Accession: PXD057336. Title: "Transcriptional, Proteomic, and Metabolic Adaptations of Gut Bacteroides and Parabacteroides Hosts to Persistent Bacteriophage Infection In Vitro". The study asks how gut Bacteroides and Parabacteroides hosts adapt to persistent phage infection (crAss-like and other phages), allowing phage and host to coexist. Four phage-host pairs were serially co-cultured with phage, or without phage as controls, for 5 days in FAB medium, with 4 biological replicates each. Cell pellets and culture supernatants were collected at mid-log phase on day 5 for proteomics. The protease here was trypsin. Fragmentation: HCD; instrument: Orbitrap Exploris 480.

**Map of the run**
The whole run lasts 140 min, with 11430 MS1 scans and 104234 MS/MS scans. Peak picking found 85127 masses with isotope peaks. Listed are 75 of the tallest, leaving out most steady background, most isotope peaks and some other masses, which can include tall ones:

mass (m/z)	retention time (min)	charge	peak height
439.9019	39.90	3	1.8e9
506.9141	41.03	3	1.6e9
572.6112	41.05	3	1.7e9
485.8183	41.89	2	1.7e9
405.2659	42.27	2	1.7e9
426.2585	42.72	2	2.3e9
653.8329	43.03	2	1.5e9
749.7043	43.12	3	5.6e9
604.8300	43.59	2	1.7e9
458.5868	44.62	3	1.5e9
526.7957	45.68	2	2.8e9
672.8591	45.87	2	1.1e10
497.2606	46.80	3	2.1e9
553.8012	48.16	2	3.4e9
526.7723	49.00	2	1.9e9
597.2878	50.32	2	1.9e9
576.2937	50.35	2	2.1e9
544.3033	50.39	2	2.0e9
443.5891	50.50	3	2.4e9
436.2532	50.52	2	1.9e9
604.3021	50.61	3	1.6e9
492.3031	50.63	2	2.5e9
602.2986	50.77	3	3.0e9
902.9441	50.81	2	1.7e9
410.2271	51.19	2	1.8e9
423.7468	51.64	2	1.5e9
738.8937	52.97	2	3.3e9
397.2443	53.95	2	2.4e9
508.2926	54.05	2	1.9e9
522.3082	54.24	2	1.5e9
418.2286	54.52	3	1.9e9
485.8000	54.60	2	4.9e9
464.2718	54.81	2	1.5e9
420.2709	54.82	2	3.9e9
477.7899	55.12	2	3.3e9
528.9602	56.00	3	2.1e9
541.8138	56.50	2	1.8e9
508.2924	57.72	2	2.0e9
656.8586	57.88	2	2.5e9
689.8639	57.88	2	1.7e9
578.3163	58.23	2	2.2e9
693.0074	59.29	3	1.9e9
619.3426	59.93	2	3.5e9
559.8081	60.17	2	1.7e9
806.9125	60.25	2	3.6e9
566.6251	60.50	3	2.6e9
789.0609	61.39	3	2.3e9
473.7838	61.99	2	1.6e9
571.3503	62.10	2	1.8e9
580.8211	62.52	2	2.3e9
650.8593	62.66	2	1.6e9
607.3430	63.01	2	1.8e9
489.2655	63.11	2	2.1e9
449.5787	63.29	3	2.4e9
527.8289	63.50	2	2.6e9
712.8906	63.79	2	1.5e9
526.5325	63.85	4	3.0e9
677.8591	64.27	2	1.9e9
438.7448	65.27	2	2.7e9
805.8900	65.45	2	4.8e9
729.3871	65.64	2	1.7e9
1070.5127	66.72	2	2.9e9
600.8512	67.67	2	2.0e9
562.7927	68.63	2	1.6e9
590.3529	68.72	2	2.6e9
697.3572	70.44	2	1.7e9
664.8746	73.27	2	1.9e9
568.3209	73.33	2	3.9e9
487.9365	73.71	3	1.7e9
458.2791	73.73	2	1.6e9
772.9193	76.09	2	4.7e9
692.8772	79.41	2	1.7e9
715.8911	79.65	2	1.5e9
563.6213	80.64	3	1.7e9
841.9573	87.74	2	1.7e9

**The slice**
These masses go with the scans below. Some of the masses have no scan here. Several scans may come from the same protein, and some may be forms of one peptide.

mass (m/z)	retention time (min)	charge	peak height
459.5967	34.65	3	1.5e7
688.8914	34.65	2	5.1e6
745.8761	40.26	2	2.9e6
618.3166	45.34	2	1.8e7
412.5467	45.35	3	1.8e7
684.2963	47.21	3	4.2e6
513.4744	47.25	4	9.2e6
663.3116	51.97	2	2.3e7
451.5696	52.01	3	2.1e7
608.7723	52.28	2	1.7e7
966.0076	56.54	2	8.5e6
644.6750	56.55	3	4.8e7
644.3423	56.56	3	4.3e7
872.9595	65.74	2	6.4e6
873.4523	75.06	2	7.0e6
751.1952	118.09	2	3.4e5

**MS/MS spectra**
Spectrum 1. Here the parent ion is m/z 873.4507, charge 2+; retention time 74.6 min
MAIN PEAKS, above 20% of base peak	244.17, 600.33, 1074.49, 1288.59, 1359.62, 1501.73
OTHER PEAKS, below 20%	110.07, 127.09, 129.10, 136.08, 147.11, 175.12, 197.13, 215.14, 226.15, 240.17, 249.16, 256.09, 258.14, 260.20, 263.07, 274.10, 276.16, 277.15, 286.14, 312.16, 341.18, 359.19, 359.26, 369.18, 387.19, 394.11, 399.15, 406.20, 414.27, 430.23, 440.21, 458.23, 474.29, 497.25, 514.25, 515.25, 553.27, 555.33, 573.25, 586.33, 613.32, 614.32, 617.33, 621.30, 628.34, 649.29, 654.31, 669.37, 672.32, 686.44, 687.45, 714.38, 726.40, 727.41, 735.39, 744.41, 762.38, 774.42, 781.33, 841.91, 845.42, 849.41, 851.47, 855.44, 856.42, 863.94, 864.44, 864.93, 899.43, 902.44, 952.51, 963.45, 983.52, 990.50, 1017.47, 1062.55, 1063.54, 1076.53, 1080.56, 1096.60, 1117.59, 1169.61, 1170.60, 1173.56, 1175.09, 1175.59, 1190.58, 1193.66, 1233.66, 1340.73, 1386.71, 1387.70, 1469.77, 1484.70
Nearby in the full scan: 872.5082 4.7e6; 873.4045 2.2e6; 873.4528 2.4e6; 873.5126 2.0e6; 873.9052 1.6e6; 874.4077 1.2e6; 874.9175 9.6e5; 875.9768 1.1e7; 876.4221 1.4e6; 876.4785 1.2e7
Proposed peptide: YIEFLQTGLENYKK
How sure: very likely
Source protein: Thiol:disulfide interchange protein DsbD (dsbD, A0A6N2T236, Bacteroides intestinalis)
Annotation:
y1-H2O: 129.10
imm. Y: 136.08
y1: 147.11
a2: 249.16
b2: 277.15
b3: 406.20
b4: 553.27
y12^2: 735.39
y7: 851.47
y8: 952.51
y9-H2O: 1062.55
y9-NH3: 1063.54
y9: 1080.56
y10: 1193.66
y11: 1340.73
y12: 1469.77

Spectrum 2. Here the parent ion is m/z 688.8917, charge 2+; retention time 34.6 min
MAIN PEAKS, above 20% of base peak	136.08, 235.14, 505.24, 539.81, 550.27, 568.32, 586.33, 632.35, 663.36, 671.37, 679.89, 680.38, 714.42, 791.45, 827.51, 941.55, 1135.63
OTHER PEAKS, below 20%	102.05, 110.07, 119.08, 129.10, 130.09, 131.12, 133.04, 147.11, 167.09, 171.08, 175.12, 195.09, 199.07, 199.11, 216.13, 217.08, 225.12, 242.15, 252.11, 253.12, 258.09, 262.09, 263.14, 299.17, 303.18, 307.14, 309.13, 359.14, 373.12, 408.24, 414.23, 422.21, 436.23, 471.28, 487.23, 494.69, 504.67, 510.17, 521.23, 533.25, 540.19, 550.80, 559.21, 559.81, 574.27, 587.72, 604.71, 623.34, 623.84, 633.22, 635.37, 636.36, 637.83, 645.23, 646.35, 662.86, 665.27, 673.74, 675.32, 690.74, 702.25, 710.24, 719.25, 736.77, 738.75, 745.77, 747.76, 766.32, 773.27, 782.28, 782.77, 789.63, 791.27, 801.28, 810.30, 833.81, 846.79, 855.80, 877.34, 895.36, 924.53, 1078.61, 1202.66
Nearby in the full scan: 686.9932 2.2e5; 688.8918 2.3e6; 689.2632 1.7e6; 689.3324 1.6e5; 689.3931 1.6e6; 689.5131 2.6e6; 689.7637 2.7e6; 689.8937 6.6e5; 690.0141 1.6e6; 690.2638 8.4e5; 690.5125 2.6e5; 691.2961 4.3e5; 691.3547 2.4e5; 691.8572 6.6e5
Proposed peptide: LQGHNIKPSVQR
How sure: near certain
Source protein: Ferric uptake regulation protein (DW712_01630, A0A3E4KUM2, Bacteroides intestinalis)
Annotation:
imm. H: 110.07
int(GH-CO): 167.09
y1: 175.12
int(GH): 195.09
b2-NH3: 225.12
b2: 242.15
int(HN): 252.11
b3: 299.17
y2: 303.18
int(GHN): 309.13
int(GHNI): 422.21
b4: 436.23
y8^2: 471.28
b5-NH3: 533.25
y9^2: 539.81
b5: 550.27
y10-NH3^2: 559.81
y10^2: 568.32
y5: 586.33
y11-H2O^2: 623.34
y11-NH3^2: 623.84
y11^2: 632.35
b6: 663.36
precursor-H2O^2: 679.89
precursor-NH3^2: 680.38
y6: 714.42
b7: 791.45
y7: 827.51
y8-NH3: 924.53
y8: 941.55
y9: 1078.61
y10: 1135.63
b11: 1202.66

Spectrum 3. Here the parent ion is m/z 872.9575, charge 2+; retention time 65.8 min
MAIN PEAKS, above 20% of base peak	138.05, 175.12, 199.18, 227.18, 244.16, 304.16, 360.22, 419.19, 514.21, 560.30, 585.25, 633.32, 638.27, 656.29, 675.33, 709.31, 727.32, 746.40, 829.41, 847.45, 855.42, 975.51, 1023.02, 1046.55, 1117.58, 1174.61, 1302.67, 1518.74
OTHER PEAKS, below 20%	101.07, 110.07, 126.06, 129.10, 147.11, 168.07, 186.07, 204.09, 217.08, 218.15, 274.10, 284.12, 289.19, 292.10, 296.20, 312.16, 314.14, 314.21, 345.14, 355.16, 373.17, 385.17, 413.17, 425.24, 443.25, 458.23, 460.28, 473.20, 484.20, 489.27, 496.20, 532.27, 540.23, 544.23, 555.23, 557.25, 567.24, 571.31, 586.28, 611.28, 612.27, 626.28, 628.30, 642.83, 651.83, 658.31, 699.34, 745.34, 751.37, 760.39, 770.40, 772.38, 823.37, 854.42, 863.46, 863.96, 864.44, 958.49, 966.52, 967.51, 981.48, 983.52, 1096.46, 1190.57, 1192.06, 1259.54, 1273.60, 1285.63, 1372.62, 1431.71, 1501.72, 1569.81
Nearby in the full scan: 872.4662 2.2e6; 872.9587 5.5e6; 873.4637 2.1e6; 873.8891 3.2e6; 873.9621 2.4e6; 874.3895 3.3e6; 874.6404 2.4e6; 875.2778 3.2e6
Proposed peptide: ILSEQGAAQTLTIDER
How sure: near certain
Source protein: Ferric uptake regulation protein (DW712_01630, A0A3E4KUM2, Bacteroides intestinalis)
Annotation:
imm. Q: 101.07
y1: 175.12
a2: 199.18
int(SE): 217.08
b2: 227.18
b3-H2O: 296.20
y2: 304.16
b3: 314.21
int(SEQ): 345.14
y3: 419.19
b4-H2O: 425.24
b4: 443.25
int(LSEQ): 458.23
y4: 532.27
b5: 571.31
y5: 633.32
y12-H2O^2: 642.83
y12^2: 651.83
y6: 746.40
b8: 770.40
y7: 847.45
precursor-H2O^2: 863.96
precursor-NH3^2: 864.44
y8-NH3: 958.49
y8: 975.51
y9: 1046.55
y10: 1117.58
y11: 1174.61
y12-NH3: 1285.63
y12: 1302.67
y13: 1431.71
y14-NH3: 1501.72
y14: 1518.74

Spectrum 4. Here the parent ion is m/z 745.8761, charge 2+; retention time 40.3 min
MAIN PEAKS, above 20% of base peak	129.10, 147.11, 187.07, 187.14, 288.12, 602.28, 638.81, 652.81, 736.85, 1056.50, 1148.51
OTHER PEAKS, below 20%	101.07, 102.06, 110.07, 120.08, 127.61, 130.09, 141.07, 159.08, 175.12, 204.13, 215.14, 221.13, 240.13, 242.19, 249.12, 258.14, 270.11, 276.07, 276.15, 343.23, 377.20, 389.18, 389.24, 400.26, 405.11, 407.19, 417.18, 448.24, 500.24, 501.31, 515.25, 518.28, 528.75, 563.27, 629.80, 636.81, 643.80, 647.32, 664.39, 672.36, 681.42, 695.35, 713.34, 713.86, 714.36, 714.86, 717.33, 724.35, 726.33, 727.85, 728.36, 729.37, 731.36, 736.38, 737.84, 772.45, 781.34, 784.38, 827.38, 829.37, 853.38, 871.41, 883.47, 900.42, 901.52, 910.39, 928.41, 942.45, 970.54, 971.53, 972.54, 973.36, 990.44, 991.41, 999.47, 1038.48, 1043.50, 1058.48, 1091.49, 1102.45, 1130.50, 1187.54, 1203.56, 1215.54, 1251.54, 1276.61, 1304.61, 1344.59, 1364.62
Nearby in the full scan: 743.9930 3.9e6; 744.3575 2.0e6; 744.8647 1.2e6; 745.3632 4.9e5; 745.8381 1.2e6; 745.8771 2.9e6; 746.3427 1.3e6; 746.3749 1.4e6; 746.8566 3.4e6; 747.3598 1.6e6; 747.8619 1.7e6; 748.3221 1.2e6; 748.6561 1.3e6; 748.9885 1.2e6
Proposed peptide: TLKGTYTYDATEK
How sure: near certain
Source protein: DUF4923 family protein (DWX27_00410, A0A3E4KTL7, Bacteroides intestinalis)
Annotation:
imm. E: 102.06
y1-H2O: 129.10
y1-NH3: 130.09
y1: 147.11
a2: 187.14
b2: 215.14
y2-H2O: 258.14
int(DAT-H2O): 270.11
y2: 276.15
int(DAT): 288.12
b3: 343.23
y3: 377.20
b4: 400.26
y4: 448.24
b5: 501.31
y5: 563.27
y11-H2O^2: 629.80
y11^2: 638.81
y12^2: 695.35
y6: 726.33
y7: 827.38
y8: 990.44
b9: 1043.50
y9: 1091.49
y10-H2O: 1130.50
y10: 1148.51
y11: 1276.61

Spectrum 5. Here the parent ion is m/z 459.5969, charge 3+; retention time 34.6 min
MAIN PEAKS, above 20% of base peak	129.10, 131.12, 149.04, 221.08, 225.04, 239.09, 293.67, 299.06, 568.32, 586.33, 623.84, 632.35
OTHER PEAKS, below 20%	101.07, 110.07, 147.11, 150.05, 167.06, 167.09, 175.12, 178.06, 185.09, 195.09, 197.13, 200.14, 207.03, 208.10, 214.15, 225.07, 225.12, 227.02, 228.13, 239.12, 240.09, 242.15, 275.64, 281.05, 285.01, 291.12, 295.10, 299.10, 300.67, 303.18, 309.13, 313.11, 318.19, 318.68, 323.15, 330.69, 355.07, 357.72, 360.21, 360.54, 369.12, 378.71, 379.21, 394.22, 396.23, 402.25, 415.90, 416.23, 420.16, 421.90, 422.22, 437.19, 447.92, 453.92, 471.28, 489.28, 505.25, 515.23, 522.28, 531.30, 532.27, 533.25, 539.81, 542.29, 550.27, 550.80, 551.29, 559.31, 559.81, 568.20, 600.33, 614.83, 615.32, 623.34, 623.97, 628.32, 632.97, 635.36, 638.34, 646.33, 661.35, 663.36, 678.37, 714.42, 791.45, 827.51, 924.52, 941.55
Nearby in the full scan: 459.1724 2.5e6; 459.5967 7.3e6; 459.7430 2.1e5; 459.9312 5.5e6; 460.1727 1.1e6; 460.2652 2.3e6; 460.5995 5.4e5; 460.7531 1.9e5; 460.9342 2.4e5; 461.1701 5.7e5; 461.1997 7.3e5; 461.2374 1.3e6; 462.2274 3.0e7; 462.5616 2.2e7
The same neutral mass as scan 2, in a different charge state and at about the same time. Shared peaks include scan 2's y5, y6, y7, y8, y8^2, y9^2, y10^2 and y11^2.
Proposed peptide: LQGHNIKPSVQR
How sure: near certain
Source protein: Ferric uptake regulation protein (DW712_01630, A0A3E4KUM2, Bacteroides intestinalis)
Annotation:
imm. Q: 101.07
imm. H: 110.07
int(GH-CO): 167.09
y1: 175.12
int(PS): 185.09
int(GH): 195.09
int(NI-CO): 200.14
a2: 214.15
b2-NH3: 225.12
int(NI): 228.13
b2: 242.15
b5^2: 275.64
y5^2: 293.67
y2: 303.18
int(GHN): 309.13
int(QGH): 323.15
y6^2: 357.72
y9^3: 360.21
y10^3: 379.21
b7^2: 396.23
y3: 402.25
y11^3: 421.90
int(GHNI): 422.22
int(QGHN): 437.19
precursor-NH3^3: 453.92
y8^2: 471.28
y4: 489.28
a5: 522.28
y9-NH3^2: 531.30
b5-H2O: 532.27
b5-NH3: 533.25
y9^2: 539.81
b5: 550.27
y10-NH3^2: 559.81
y10^2: 568.32
y5: 586.33
y11-H2O^2: 623.34
y11-NH3^2: 623.84
y11^2: 632.35
a6: 635.36
b6-NH3: 646.33
b6: 663.36
y6: 714.42
b7: 791.45
y7: 827.51
y8-NH3: 924.52
y8: 941.55

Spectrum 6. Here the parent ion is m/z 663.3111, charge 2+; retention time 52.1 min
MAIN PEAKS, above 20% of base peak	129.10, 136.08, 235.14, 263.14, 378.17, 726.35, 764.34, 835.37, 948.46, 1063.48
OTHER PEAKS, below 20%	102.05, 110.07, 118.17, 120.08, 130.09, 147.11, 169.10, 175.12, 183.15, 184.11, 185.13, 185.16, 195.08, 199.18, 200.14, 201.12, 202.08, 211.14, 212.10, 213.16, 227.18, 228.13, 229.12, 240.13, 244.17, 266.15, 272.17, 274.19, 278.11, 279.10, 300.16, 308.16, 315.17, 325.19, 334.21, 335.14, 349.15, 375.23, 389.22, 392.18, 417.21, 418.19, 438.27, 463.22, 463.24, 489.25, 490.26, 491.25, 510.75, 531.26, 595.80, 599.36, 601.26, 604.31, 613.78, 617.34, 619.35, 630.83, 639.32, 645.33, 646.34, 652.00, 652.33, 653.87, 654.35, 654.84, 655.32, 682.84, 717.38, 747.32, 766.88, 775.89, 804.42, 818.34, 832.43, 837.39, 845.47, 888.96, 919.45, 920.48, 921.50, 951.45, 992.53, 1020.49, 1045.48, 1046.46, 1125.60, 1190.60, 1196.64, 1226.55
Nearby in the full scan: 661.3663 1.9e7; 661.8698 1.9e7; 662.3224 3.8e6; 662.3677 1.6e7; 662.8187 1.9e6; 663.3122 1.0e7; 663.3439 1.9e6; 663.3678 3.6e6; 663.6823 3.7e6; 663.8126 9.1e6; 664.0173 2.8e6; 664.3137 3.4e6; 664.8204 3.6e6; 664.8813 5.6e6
Proposed peptide: VYDLAC(cam)NDTVR
How sure: near certain
Source protein: Ferric uptake regulation protein (DW712_01630, A0A3E4KUM2, Bacteroides intestinalis)
Annotation:
imm. Y: 136.08
y1: 175.12
int(LA): 185.13
int(TV): 201.12
int(DL): 229.12
a2: 235.14
b2: 263.14
y2: 274.19
int(YD): 279.10
int(DLA): 300.16
y3: 375.23
b3: 378.17
int(YDL): 392.18
y7^2: 418.19
y4: 490.26
b4: 491.25
y5: 604.31
y10^2: 613.78
y6: 764.34
b7-H2O: 818.34
y7: 835.37
y8: 948.46
y9-H2O: 1045.48
y9-NH3: 1046.46
y9: 1063.48
y10: 1226.55
Probable second peptide in the scan: NPIIVSSSGLTDSAEKNQK, 3+, precursor 663.35. Ions: y1 147.11, b2 212.10, b3 325.19, y3 389.22, b4 438.27, y7 804.42, y9 1020.49, y11 1190.60

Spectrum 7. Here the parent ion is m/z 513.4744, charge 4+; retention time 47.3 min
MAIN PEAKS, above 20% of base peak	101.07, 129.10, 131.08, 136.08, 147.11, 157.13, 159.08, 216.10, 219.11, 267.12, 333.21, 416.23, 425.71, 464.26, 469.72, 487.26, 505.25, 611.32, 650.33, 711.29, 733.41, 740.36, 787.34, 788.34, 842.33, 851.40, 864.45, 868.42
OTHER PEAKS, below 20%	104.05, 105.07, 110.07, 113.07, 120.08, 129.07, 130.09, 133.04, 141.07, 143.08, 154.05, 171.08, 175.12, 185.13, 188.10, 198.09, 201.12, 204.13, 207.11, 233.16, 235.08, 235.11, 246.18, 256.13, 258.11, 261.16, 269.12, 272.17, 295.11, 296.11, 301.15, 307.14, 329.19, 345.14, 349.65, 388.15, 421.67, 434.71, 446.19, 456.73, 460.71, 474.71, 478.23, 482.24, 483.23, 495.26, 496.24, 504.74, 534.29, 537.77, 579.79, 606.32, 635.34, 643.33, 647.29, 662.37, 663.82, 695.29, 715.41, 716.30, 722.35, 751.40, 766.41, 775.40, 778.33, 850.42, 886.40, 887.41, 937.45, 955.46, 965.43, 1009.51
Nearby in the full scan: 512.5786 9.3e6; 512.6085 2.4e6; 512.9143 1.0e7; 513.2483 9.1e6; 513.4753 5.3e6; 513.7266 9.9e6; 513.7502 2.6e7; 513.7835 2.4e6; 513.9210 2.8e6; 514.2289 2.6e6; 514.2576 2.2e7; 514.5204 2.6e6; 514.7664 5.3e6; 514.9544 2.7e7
Proposed peptide: NTC(cam)YDADTTPHAHFLC(cam)K
How sure: very likely
Source protein: Ferric uptake regulation protein (DW712_01630, A0A3E4KUM2, Bacteroides intestinalis)
Annotation:
imm. H: 110.07
imm. F: 120.08
y1-H2O: 129.10
y1-NH3: 130.09
imm. C(cam): 133.04
imm. Y: 136.08
y1: 147.11
a2: 188.10
b2-H2O: 198.09
b2: 216.10
y2: 307.14
y7^2: 456.73
y8^2: 505.25
y11^2: 663.82
y6: 775.40
y8: 1009.51
Probable second peptide in the scan: ASQEFMSVK, 2+, precursor 513.75. Ions: b2 159.08, y2 246.18, y3 333.21, y4 464.26, y5 611.32, y6 740.36, y7 868.42, y8 955.46

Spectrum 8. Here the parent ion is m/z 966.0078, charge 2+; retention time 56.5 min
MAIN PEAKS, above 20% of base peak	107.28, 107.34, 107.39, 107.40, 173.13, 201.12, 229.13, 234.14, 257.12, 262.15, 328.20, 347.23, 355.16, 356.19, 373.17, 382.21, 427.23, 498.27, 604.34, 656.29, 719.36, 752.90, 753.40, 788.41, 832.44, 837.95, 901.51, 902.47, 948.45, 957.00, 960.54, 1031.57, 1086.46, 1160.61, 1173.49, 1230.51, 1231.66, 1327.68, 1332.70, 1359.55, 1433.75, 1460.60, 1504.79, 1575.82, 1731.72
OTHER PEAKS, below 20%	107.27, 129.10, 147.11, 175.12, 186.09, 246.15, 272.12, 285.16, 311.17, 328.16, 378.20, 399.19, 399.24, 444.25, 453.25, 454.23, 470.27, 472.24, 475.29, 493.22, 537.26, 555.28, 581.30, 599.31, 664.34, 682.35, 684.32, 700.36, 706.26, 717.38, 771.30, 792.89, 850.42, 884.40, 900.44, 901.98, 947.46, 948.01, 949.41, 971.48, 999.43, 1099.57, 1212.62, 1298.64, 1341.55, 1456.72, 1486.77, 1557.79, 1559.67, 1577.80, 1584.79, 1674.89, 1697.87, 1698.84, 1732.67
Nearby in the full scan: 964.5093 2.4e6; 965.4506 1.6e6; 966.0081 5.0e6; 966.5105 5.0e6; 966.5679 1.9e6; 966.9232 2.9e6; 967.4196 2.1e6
Proposed peptide: AGGAVAATTAEAKLDEQLSK
How sure: near certain
Source protein: DUF4923 family protein (DWX27_00410, A0A3E4KTL7, Bacteroides intestinalis)
Annotation:
y1-H2O: 129.10
y1: 147.11
b3: 186.09
a4: 229.13
y2: 234.14
b4: 257.12
int(AEA): 272.12
int(GGAV): 285.16
a5: 328.20
y3: 347.23
b5: 356.19
a6: 399.24
b6: 427.23
a7: 470.27
y4: 475.29
b7: 498.27
b8-H2O: 581.30
b8: 599.31
b15^2: 664.34
b9-H2O: 682.35
b9: 700.36
y13^2: 717.38
y6: 719.36
y14^2: 752.90
b10-H2O: 753.40
y15^2: 788.41
b17^2: 792.89
y7: 832.44
y16^2: 837.95
b11: 900.44
y18^2: 901.98
precursor-H2O^2: 957.00
y8: 960.54
b12: 971.48
y9: 1031.57
b13: 1099.57
y10: 1160.61
y11: 1231.66
b15: 1327.68
y12: 1332.70
y13: 1433.75
b16: 1456.72
y14-H2O: 1486.77
y14: 1504.79
y15: 1575.82
b17: 1584.79
y16: 1674.89
b18: 1697.87
Probable second peptide in the scan: TVGDVTEGSSDLDYDGSSK, 2+, precursor 966.42. Ions: b2 201.12, b4 373.17, y4 378.20, b5 472.24, y5 493.22, y6 656.29, y8 884.40, y9 999.43, y10 1086.46, y11 1173.49, y12 1230.51, y13 1359.55, y14 1460.60, y15 1559.67, y17 1731.72

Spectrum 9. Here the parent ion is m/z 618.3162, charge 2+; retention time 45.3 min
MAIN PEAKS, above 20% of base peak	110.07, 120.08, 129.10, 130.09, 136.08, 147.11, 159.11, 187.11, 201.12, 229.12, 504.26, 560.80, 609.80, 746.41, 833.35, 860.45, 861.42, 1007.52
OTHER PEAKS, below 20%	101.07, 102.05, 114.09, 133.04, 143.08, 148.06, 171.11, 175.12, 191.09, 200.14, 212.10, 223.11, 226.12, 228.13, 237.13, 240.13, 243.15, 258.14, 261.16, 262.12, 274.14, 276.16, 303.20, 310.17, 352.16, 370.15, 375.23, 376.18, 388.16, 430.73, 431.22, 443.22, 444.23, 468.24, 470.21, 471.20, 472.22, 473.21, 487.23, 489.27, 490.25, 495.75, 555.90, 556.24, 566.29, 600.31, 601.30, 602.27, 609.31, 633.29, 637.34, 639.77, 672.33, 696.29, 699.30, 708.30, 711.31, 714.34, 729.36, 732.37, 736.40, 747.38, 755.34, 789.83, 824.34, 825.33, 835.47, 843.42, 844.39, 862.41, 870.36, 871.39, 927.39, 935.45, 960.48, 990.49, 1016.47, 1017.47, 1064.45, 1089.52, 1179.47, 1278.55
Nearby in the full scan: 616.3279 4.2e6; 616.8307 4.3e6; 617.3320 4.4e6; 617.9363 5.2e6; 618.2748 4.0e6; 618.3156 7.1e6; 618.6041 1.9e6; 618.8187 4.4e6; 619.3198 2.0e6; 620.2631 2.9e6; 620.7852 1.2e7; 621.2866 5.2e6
Proposed peptide: DLFNKENVEK
How sure: near certain
Source protein: DUF4923 family protein (DWX27_00410, A0A3E4KTL7, Bacteroides intestinalis)
Annotation:
imm. E: 102.05
imm. F: 120.08
y1-H2O: 129.10
y1-NH3: 130.09
y1: 147.11
a2: 201.12
b2: 229.12
int(NK): 243.15
y2-H2O: 258.14
int(FN): 262.12
y2: 276.16
y3: 375.23
b3: 376.18
y7^2: 430.73
b4-H2O: 472.22
b4-NH3: 473.21
y4: 489.27
y8-NH3^2: 495.75
y8^2: 504.26
y9^2: 560.80
b5-H2O: 600.31
b5-NH3: 601.30
precursor-H2O^2: 609.31
precursor-NH3^2: 609.80
b6-H2O: 729.36
y6: 746.41
y7-NH3: 843.42
b7-NH3: 844.39
y7: 860.45
b8: 960.48
y8-NH3: 990.49
y8: 1007.52
b9: 1089.52

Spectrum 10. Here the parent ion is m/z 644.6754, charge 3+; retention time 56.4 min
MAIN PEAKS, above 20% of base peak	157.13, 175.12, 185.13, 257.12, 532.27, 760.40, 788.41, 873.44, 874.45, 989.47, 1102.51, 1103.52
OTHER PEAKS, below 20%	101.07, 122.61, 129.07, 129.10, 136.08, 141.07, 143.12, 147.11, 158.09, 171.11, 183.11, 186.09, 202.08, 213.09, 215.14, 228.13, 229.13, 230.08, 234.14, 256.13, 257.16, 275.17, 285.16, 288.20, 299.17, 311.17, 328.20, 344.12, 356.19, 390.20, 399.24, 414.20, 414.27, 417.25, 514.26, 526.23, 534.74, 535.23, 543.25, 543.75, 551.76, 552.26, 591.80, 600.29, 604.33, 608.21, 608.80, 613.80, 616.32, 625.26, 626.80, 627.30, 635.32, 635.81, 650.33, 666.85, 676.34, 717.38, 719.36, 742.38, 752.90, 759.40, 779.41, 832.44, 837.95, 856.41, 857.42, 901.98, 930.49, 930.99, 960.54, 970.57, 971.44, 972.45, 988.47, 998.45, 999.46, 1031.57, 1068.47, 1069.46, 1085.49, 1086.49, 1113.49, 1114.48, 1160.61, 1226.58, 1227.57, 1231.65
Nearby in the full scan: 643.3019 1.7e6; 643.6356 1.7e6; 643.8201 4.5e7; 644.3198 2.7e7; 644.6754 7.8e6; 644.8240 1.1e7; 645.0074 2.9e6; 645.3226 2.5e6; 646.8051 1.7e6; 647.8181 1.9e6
Proposed peptide: AGGAVAATTAEAKLDEQLSK selected as M+1
How sure: near certain
Source protein: DUF4923 family protein (DWX27_00410, A0A3E4KTL7, Bacteroides intestinalis)
Annotation:
a2: 101.07
b2: 129.07
y1-H2O: 129.10
y1: 147.11
a3: 158.09
b3: 186.09
a4: 229.13
y2: 234.14
b4: 257.12
a5: 328.20
b5: 356.19
y5: 604.33
y12^2: 666.85
y13^2: 717.38
y6: 719.36
y14^2: 752.90
y15-H2O^2: 779.41
y15^2: 788.41
y7: 832.44
y16^2: 837.95
y18^2: 901.98
y19^2: 930.49
y19^2 13C: 930.99
y8: 960.54
y9: 1031.57
y10: 1160.61
y11: 1231.65

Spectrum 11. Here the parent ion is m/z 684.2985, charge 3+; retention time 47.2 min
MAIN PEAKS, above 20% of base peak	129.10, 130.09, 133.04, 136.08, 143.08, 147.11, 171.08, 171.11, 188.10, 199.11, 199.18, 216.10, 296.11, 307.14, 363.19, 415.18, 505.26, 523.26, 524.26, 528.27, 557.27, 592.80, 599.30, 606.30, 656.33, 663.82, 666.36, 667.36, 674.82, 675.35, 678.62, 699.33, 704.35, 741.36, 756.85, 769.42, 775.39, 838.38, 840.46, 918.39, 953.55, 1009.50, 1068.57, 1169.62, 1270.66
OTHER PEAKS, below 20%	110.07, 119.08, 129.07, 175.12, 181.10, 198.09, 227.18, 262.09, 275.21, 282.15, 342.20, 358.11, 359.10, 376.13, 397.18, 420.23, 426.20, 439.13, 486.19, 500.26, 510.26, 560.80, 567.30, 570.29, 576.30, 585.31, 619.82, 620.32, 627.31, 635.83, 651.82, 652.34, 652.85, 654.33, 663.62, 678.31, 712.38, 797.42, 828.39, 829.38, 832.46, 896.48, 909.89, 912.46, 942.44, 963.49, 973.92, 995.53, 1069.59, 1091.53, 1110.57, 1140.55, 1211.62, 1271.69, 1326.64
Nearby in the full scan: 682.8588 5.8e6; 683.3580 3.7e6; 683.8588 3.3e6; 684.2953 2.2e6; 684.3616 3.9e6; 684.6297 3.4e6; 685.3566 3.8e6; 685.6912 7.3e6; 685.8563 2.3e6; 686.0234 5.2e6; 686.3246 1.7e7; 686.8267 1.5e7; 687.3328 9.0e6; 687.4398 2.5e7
The same neutral mass as scan 7, in a different charge state and at about the same time. Recurring here: that scan's b2, y1, y2, y6, y8, y8^2 and y11^2.
Proposed peptide: NTC(cam)YDADTTPHAHFLC(cam)K
How sure: near certain
Source protein: Ferric uptake regulation protein (DW712_01630, A0A3E4KUM2, Bacteroides intestinalis)
Annotation:
imm. H: 110.07
y1-H2O: 129.10
y1-NH3: 130.09
imm. C(cam): 133.04
imm. Y: 136.08
y1: 147.11
a2: 188.10
b2-H2O: 198.09
b2: 216.10
y2: 307.14
b3-H2O: 358.11
b3-NH3: 359.10
b3: 376.13
int(DTTP): 415.18
y3: 420.23
int(C(cam)YD): 439.13
y8^2: 505.26
y4: 567.30
y10^2: 606.30
y11^2: 663.82
precursor-NH3^3: 678.62
y12^2: 699.33
y5: 704.35
y13^2: 756.85
y6: 775.39
y14-H2O^2: 829.38
y14^2: 838.38
y15-NH3^2: 909.89
y7: 912.46
y15^2: 918.39
y8: 1009.50

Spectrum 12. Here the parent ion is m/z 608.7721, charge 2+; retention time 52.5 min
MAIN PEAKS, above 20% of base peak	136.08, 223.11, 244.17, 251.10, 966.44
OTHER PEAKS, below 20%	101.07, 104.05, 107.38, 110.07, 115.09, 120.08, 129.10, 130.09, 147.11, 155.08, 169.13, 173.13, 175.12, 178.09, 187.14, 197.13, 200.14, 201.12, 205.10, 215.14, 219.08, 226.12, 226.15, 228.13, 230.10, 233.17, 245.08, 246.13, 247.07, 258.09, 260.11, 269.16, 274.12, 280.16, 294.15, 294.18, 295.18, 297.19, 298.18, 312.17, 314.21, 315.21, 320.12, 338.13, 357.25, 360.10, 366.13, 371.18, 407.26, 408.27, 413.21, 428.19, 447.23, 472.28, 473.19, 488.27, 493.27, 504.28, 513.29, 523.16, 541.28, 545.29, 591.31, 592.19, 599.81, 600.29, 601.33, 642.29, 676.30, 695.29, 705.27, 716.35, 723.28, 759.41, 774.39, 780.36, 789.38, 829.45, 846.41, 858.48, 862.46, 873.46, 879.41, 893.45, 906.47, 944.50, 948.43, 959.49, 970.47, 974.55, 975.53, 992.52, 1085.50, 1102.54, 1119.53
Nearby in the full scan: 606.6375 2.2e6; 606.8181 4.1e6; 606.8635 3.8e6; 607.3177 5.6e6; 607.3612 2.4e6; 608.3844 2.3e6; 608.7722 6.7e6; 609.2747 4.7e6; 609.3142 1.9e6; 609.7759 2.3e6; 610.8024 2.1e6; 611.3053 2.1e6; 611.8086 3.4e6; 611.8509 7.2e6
Proposed peptide: SYSYDEDIPK
How sure: near certain
Source protein: Thiol:disulfide interchange protein DsbD (dsbD, A0A6N2T236, Bacteroides intestinalis)
Annotation:
y1-H2O: 129.10
y1-NH3: 130.09
imm. Y: 136.08
y1: 147.11
a2: 223.11
y2-H2O: 226.15
y2: 244.17
int(DE): 245.08
b2: 251.10
b3-H2O: 320.12
b3: 338.13
y3: 357.25
int(DED): 360.10
int(SYD): 366.13
y4: 472.28
int(DEDI): 473.19
int(YDED): 523.16
y5: 601.33
y6: 716.35
y7: 879.41
y8-H2O: 948.43
y8: 966.44
Probable second peptide in the scan: AAMAVDTHVFR, 2+, precursor 609.31. Ions: y1 175.12, b3 274.12, y6 774.39, y7 873.46, y8 944.50

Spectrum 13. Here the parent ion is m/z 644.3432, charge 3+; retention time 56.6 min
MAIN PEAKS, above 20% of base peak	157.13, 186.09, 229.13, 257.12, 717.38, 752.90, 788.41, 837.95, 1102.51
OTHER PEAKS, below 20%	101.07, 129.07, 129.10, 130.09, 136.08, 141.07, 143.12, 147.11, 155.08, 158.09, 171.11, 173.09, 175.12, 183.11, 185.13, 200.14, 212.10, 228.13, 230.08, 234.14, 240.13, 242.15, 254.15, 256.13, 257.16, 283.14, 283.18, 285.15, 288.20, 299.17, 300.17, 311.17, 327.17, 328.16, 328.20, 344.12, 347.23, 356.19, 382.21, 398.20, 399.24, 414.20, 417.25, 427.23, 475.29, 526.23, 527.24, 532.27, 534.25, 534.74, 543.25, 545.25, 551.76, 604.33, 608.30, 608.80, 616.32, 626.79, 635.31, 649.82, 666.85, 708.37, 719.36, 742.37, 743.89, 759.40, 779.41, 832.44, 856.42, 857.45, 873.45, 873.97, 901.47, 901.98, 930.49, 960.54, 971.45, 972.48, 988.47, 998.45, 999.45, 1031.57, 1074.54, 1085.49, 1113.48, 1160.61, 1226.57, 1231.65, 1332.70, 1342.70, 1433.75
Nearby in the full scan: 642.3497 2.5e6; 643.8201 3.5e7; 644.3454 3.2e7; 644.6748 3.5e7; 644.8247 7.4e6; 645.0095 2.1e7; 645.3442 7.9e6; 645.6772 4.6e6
The same neutral mass as scan 8, in a different charge state and at about the same time. Recurring here: that scan's y11, y12, y13, y13^2, y14^2, y15^2, y16^2 and y18^2.
Proposed peptide: AGGAVAATTAEAKLDEQLSK
How sure: near certain
Source protein: DUF4923 family protein (DWX27_00410, A0A3E4KTL7, Bacteroides intestinalis)
Annotation:
a2: 101.07
b2: 129.07
y1-H2O: 129.10
y1-NH3: 130.09
int(AV-CO): 143.12
y1: 147.11
int(AT-H2O): 155.08
a3: 158.09
int(AV): 171.11
int(AT): 173.09
b3: 186.09
int(AK): 200.14
int(GAV): 228.13
a4: 229.13
y2: 234.14
int(QL): 242.15
b4: 257.12
int(GGAV): 285.15
y3: 347.23
b5: 356.19
b6: 427.23
y4: 475.29
y5: 604.33
y11^2: 616.32
y12^2: 666.85
y13-H2O^2: 708.37
y13^2: 717.38
y6: 719.36
y14-H2O^2: 743.89
y14^2: 752.90
y15-H2O^2: 779.41
y15^2: 788.41
y7: 832.44
y16^2: 837.95
y18^2: 901.98
y19^2: 930.49
y8: 960.54
y9: 1031.57
y10: 1160.61
y11: 1231.65
y12: 1332.70
y13: 1433.75
Probable second peptide in the scan: ALNDNNLDELR, 2+, precursor 643.82. Ions: y1 175.12, b2 185.13, y2 288.20, b3 299.17, b4 414.20, y3 417.25, y4 532.27, y6 759.40, y7 873.45, y8 988.47, y9 1102.51

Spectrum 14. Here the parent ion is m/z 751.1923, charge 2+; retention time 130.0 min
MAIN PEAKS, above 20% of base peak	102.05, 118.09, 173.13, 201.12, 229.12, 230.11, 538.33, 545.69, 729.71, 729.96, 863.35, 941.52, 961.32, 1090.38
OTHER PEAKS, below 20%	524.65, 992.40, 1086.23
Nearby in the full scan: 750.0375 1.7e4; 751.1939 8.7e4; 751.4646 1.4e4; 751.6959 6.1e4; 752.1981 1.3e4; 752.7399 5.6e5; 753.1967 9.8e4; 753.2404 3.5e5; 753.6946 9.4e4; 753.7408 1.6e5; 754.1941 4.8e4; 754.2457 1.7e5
Proposed peptide: not identified

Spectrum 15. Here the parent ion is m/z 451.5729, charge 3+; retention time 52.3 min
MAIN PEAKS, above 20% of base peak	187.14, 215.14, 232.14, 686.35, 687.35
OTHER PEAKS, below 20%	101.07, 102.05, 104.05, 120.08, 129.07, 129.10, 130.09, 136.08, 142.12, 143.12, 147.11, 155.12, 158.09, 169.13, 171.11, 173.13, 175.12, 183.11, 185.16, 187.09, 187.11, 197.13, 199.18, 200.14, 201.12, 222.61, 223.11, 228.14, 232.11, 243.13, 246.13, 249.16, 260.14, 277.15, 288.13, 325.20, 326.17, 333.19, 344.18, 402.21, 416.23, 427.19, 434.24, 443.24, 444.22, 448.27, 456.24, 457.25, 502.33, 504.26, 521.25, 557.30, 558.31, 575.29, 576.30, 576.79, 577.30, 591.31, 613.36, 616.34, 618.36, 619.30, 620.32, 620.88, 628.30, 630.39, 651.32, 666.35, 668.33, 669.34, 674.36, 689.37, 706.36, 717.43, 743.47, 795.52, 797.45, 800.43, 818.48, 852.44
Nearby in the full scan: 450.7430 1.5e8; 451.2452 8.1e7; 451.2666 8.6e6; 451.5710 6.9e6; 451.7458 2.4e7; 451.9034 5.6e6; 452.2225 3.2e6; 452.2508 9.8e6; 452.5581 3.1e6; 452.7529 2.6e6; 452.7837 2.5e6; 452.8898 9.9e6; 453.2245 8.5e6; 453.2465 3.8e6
Proposed peptide: TVGDKWSYLQR
How sure: long shot
Close rivals: RPAMYIGDISTK selected as M+1 (long shot)
More than one peptide fits the precursor and some of the fragments.
Source protein: Thiol:disulfide interchange protein DsbD (dsbD, A0A6N2T236, Bacteroides intestinalis), if the peptide is right
Annotation for the first candidate:
imm. Q: 101.07
imm. Y: 136.08
y1-NH3: 158.09
a2: 173.13
y1: 175.12
b2-H2O: 183.11
b2: 201.12
b6^2: 344.18
y9^2: 576.79
y5: 666.35
b6-H2O: 669.34
b6: 687.35
y6: 852.44

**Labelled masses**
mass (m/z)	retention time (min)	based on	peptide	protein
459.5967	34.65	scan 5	LQGHNIKPSVQR	Ferric uptake regulation protein (A0A3E4KUM2)
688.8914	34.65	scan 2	LQGHNIKPSVQR	Ferric uptake regulation protein (A0A3E4KUM2)
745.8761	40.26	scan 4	TLKGTYTYDATEK	DUF4923 family protein (A0A3E4KTL7)
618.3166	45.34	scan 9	DLFNKENVEK	DUF4923 family protein (A0A3E4KTL7)
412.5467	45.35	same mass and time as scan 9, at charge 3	DLFNKENVEK	DUF4923 family protein (A0A3E4KTL7)
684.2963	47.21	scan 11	NTC(cam)YDADTTPHAHFLC(cam)K	Ferric uptake regulation protein (A0A3E4KUM2)
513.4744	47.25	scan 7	NTC(cam)YDADTTPHAHFLC(cam)K	Ferric uptake regulation protein (A0A3E4KUM2)
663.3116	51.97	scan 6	VYDLAC(cam)NDTVR	Ferric uptake regulation protein (A0A3E4KUM2)
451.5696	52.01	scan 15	TVGDKWSYLQR (only a guess)	dsbD, if the peptide is right
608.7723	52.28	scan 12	SYSYDEDIPK	dsbD
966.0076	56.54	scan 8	AGGAVAATTAEAKLDEQLSK	DUF4923 family protein (A0A3E4KTL7)
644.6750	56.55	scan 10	AGGAVAATTAEAKLDEQLSK selected as M+1	DUF4923 family protein (A0A3E4KTL7)
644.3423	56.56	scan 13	AGGAVAATTAEAKLDEQLSK	DUF4923 family protein (A0A3E4KTL7)
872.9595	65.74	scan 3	ILSEQGAAQTLTIDER	Ferric uptake regulation protein (A0A3E4KUM2)
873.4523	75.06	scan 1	YIEFLQTGLENYKK	dsbD
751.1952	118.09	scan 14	no label	-

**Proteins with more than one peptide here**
- Scans 1 and 12: 2 peptides of Thiol:disulfide interchange protein DsbD (dsbD, A0A6N2T236, Bacteroides intestinalis). These scans cover residues 660-683 of its 685 residues. Scan 15 may belong here too.
- Scans 2, 3, 5, 6, 7 and 11: 4 peptides of Ferric uptake regulation protein (DW712_01630, A0A3E4KUM2, Bacteroides intestinalis). These scans cover residues 8-19, 60-92 and 97-107 of its 136 residues.
- Scans 4, 8, 9, 10 and 13: 3 peptides of DUF4923 family protein (DWX27_00410, A0A3E4KTL7, Bacteroides intestinalis). These scans cover residues 28-37, 72-91 and 117-129 of its 200 residues.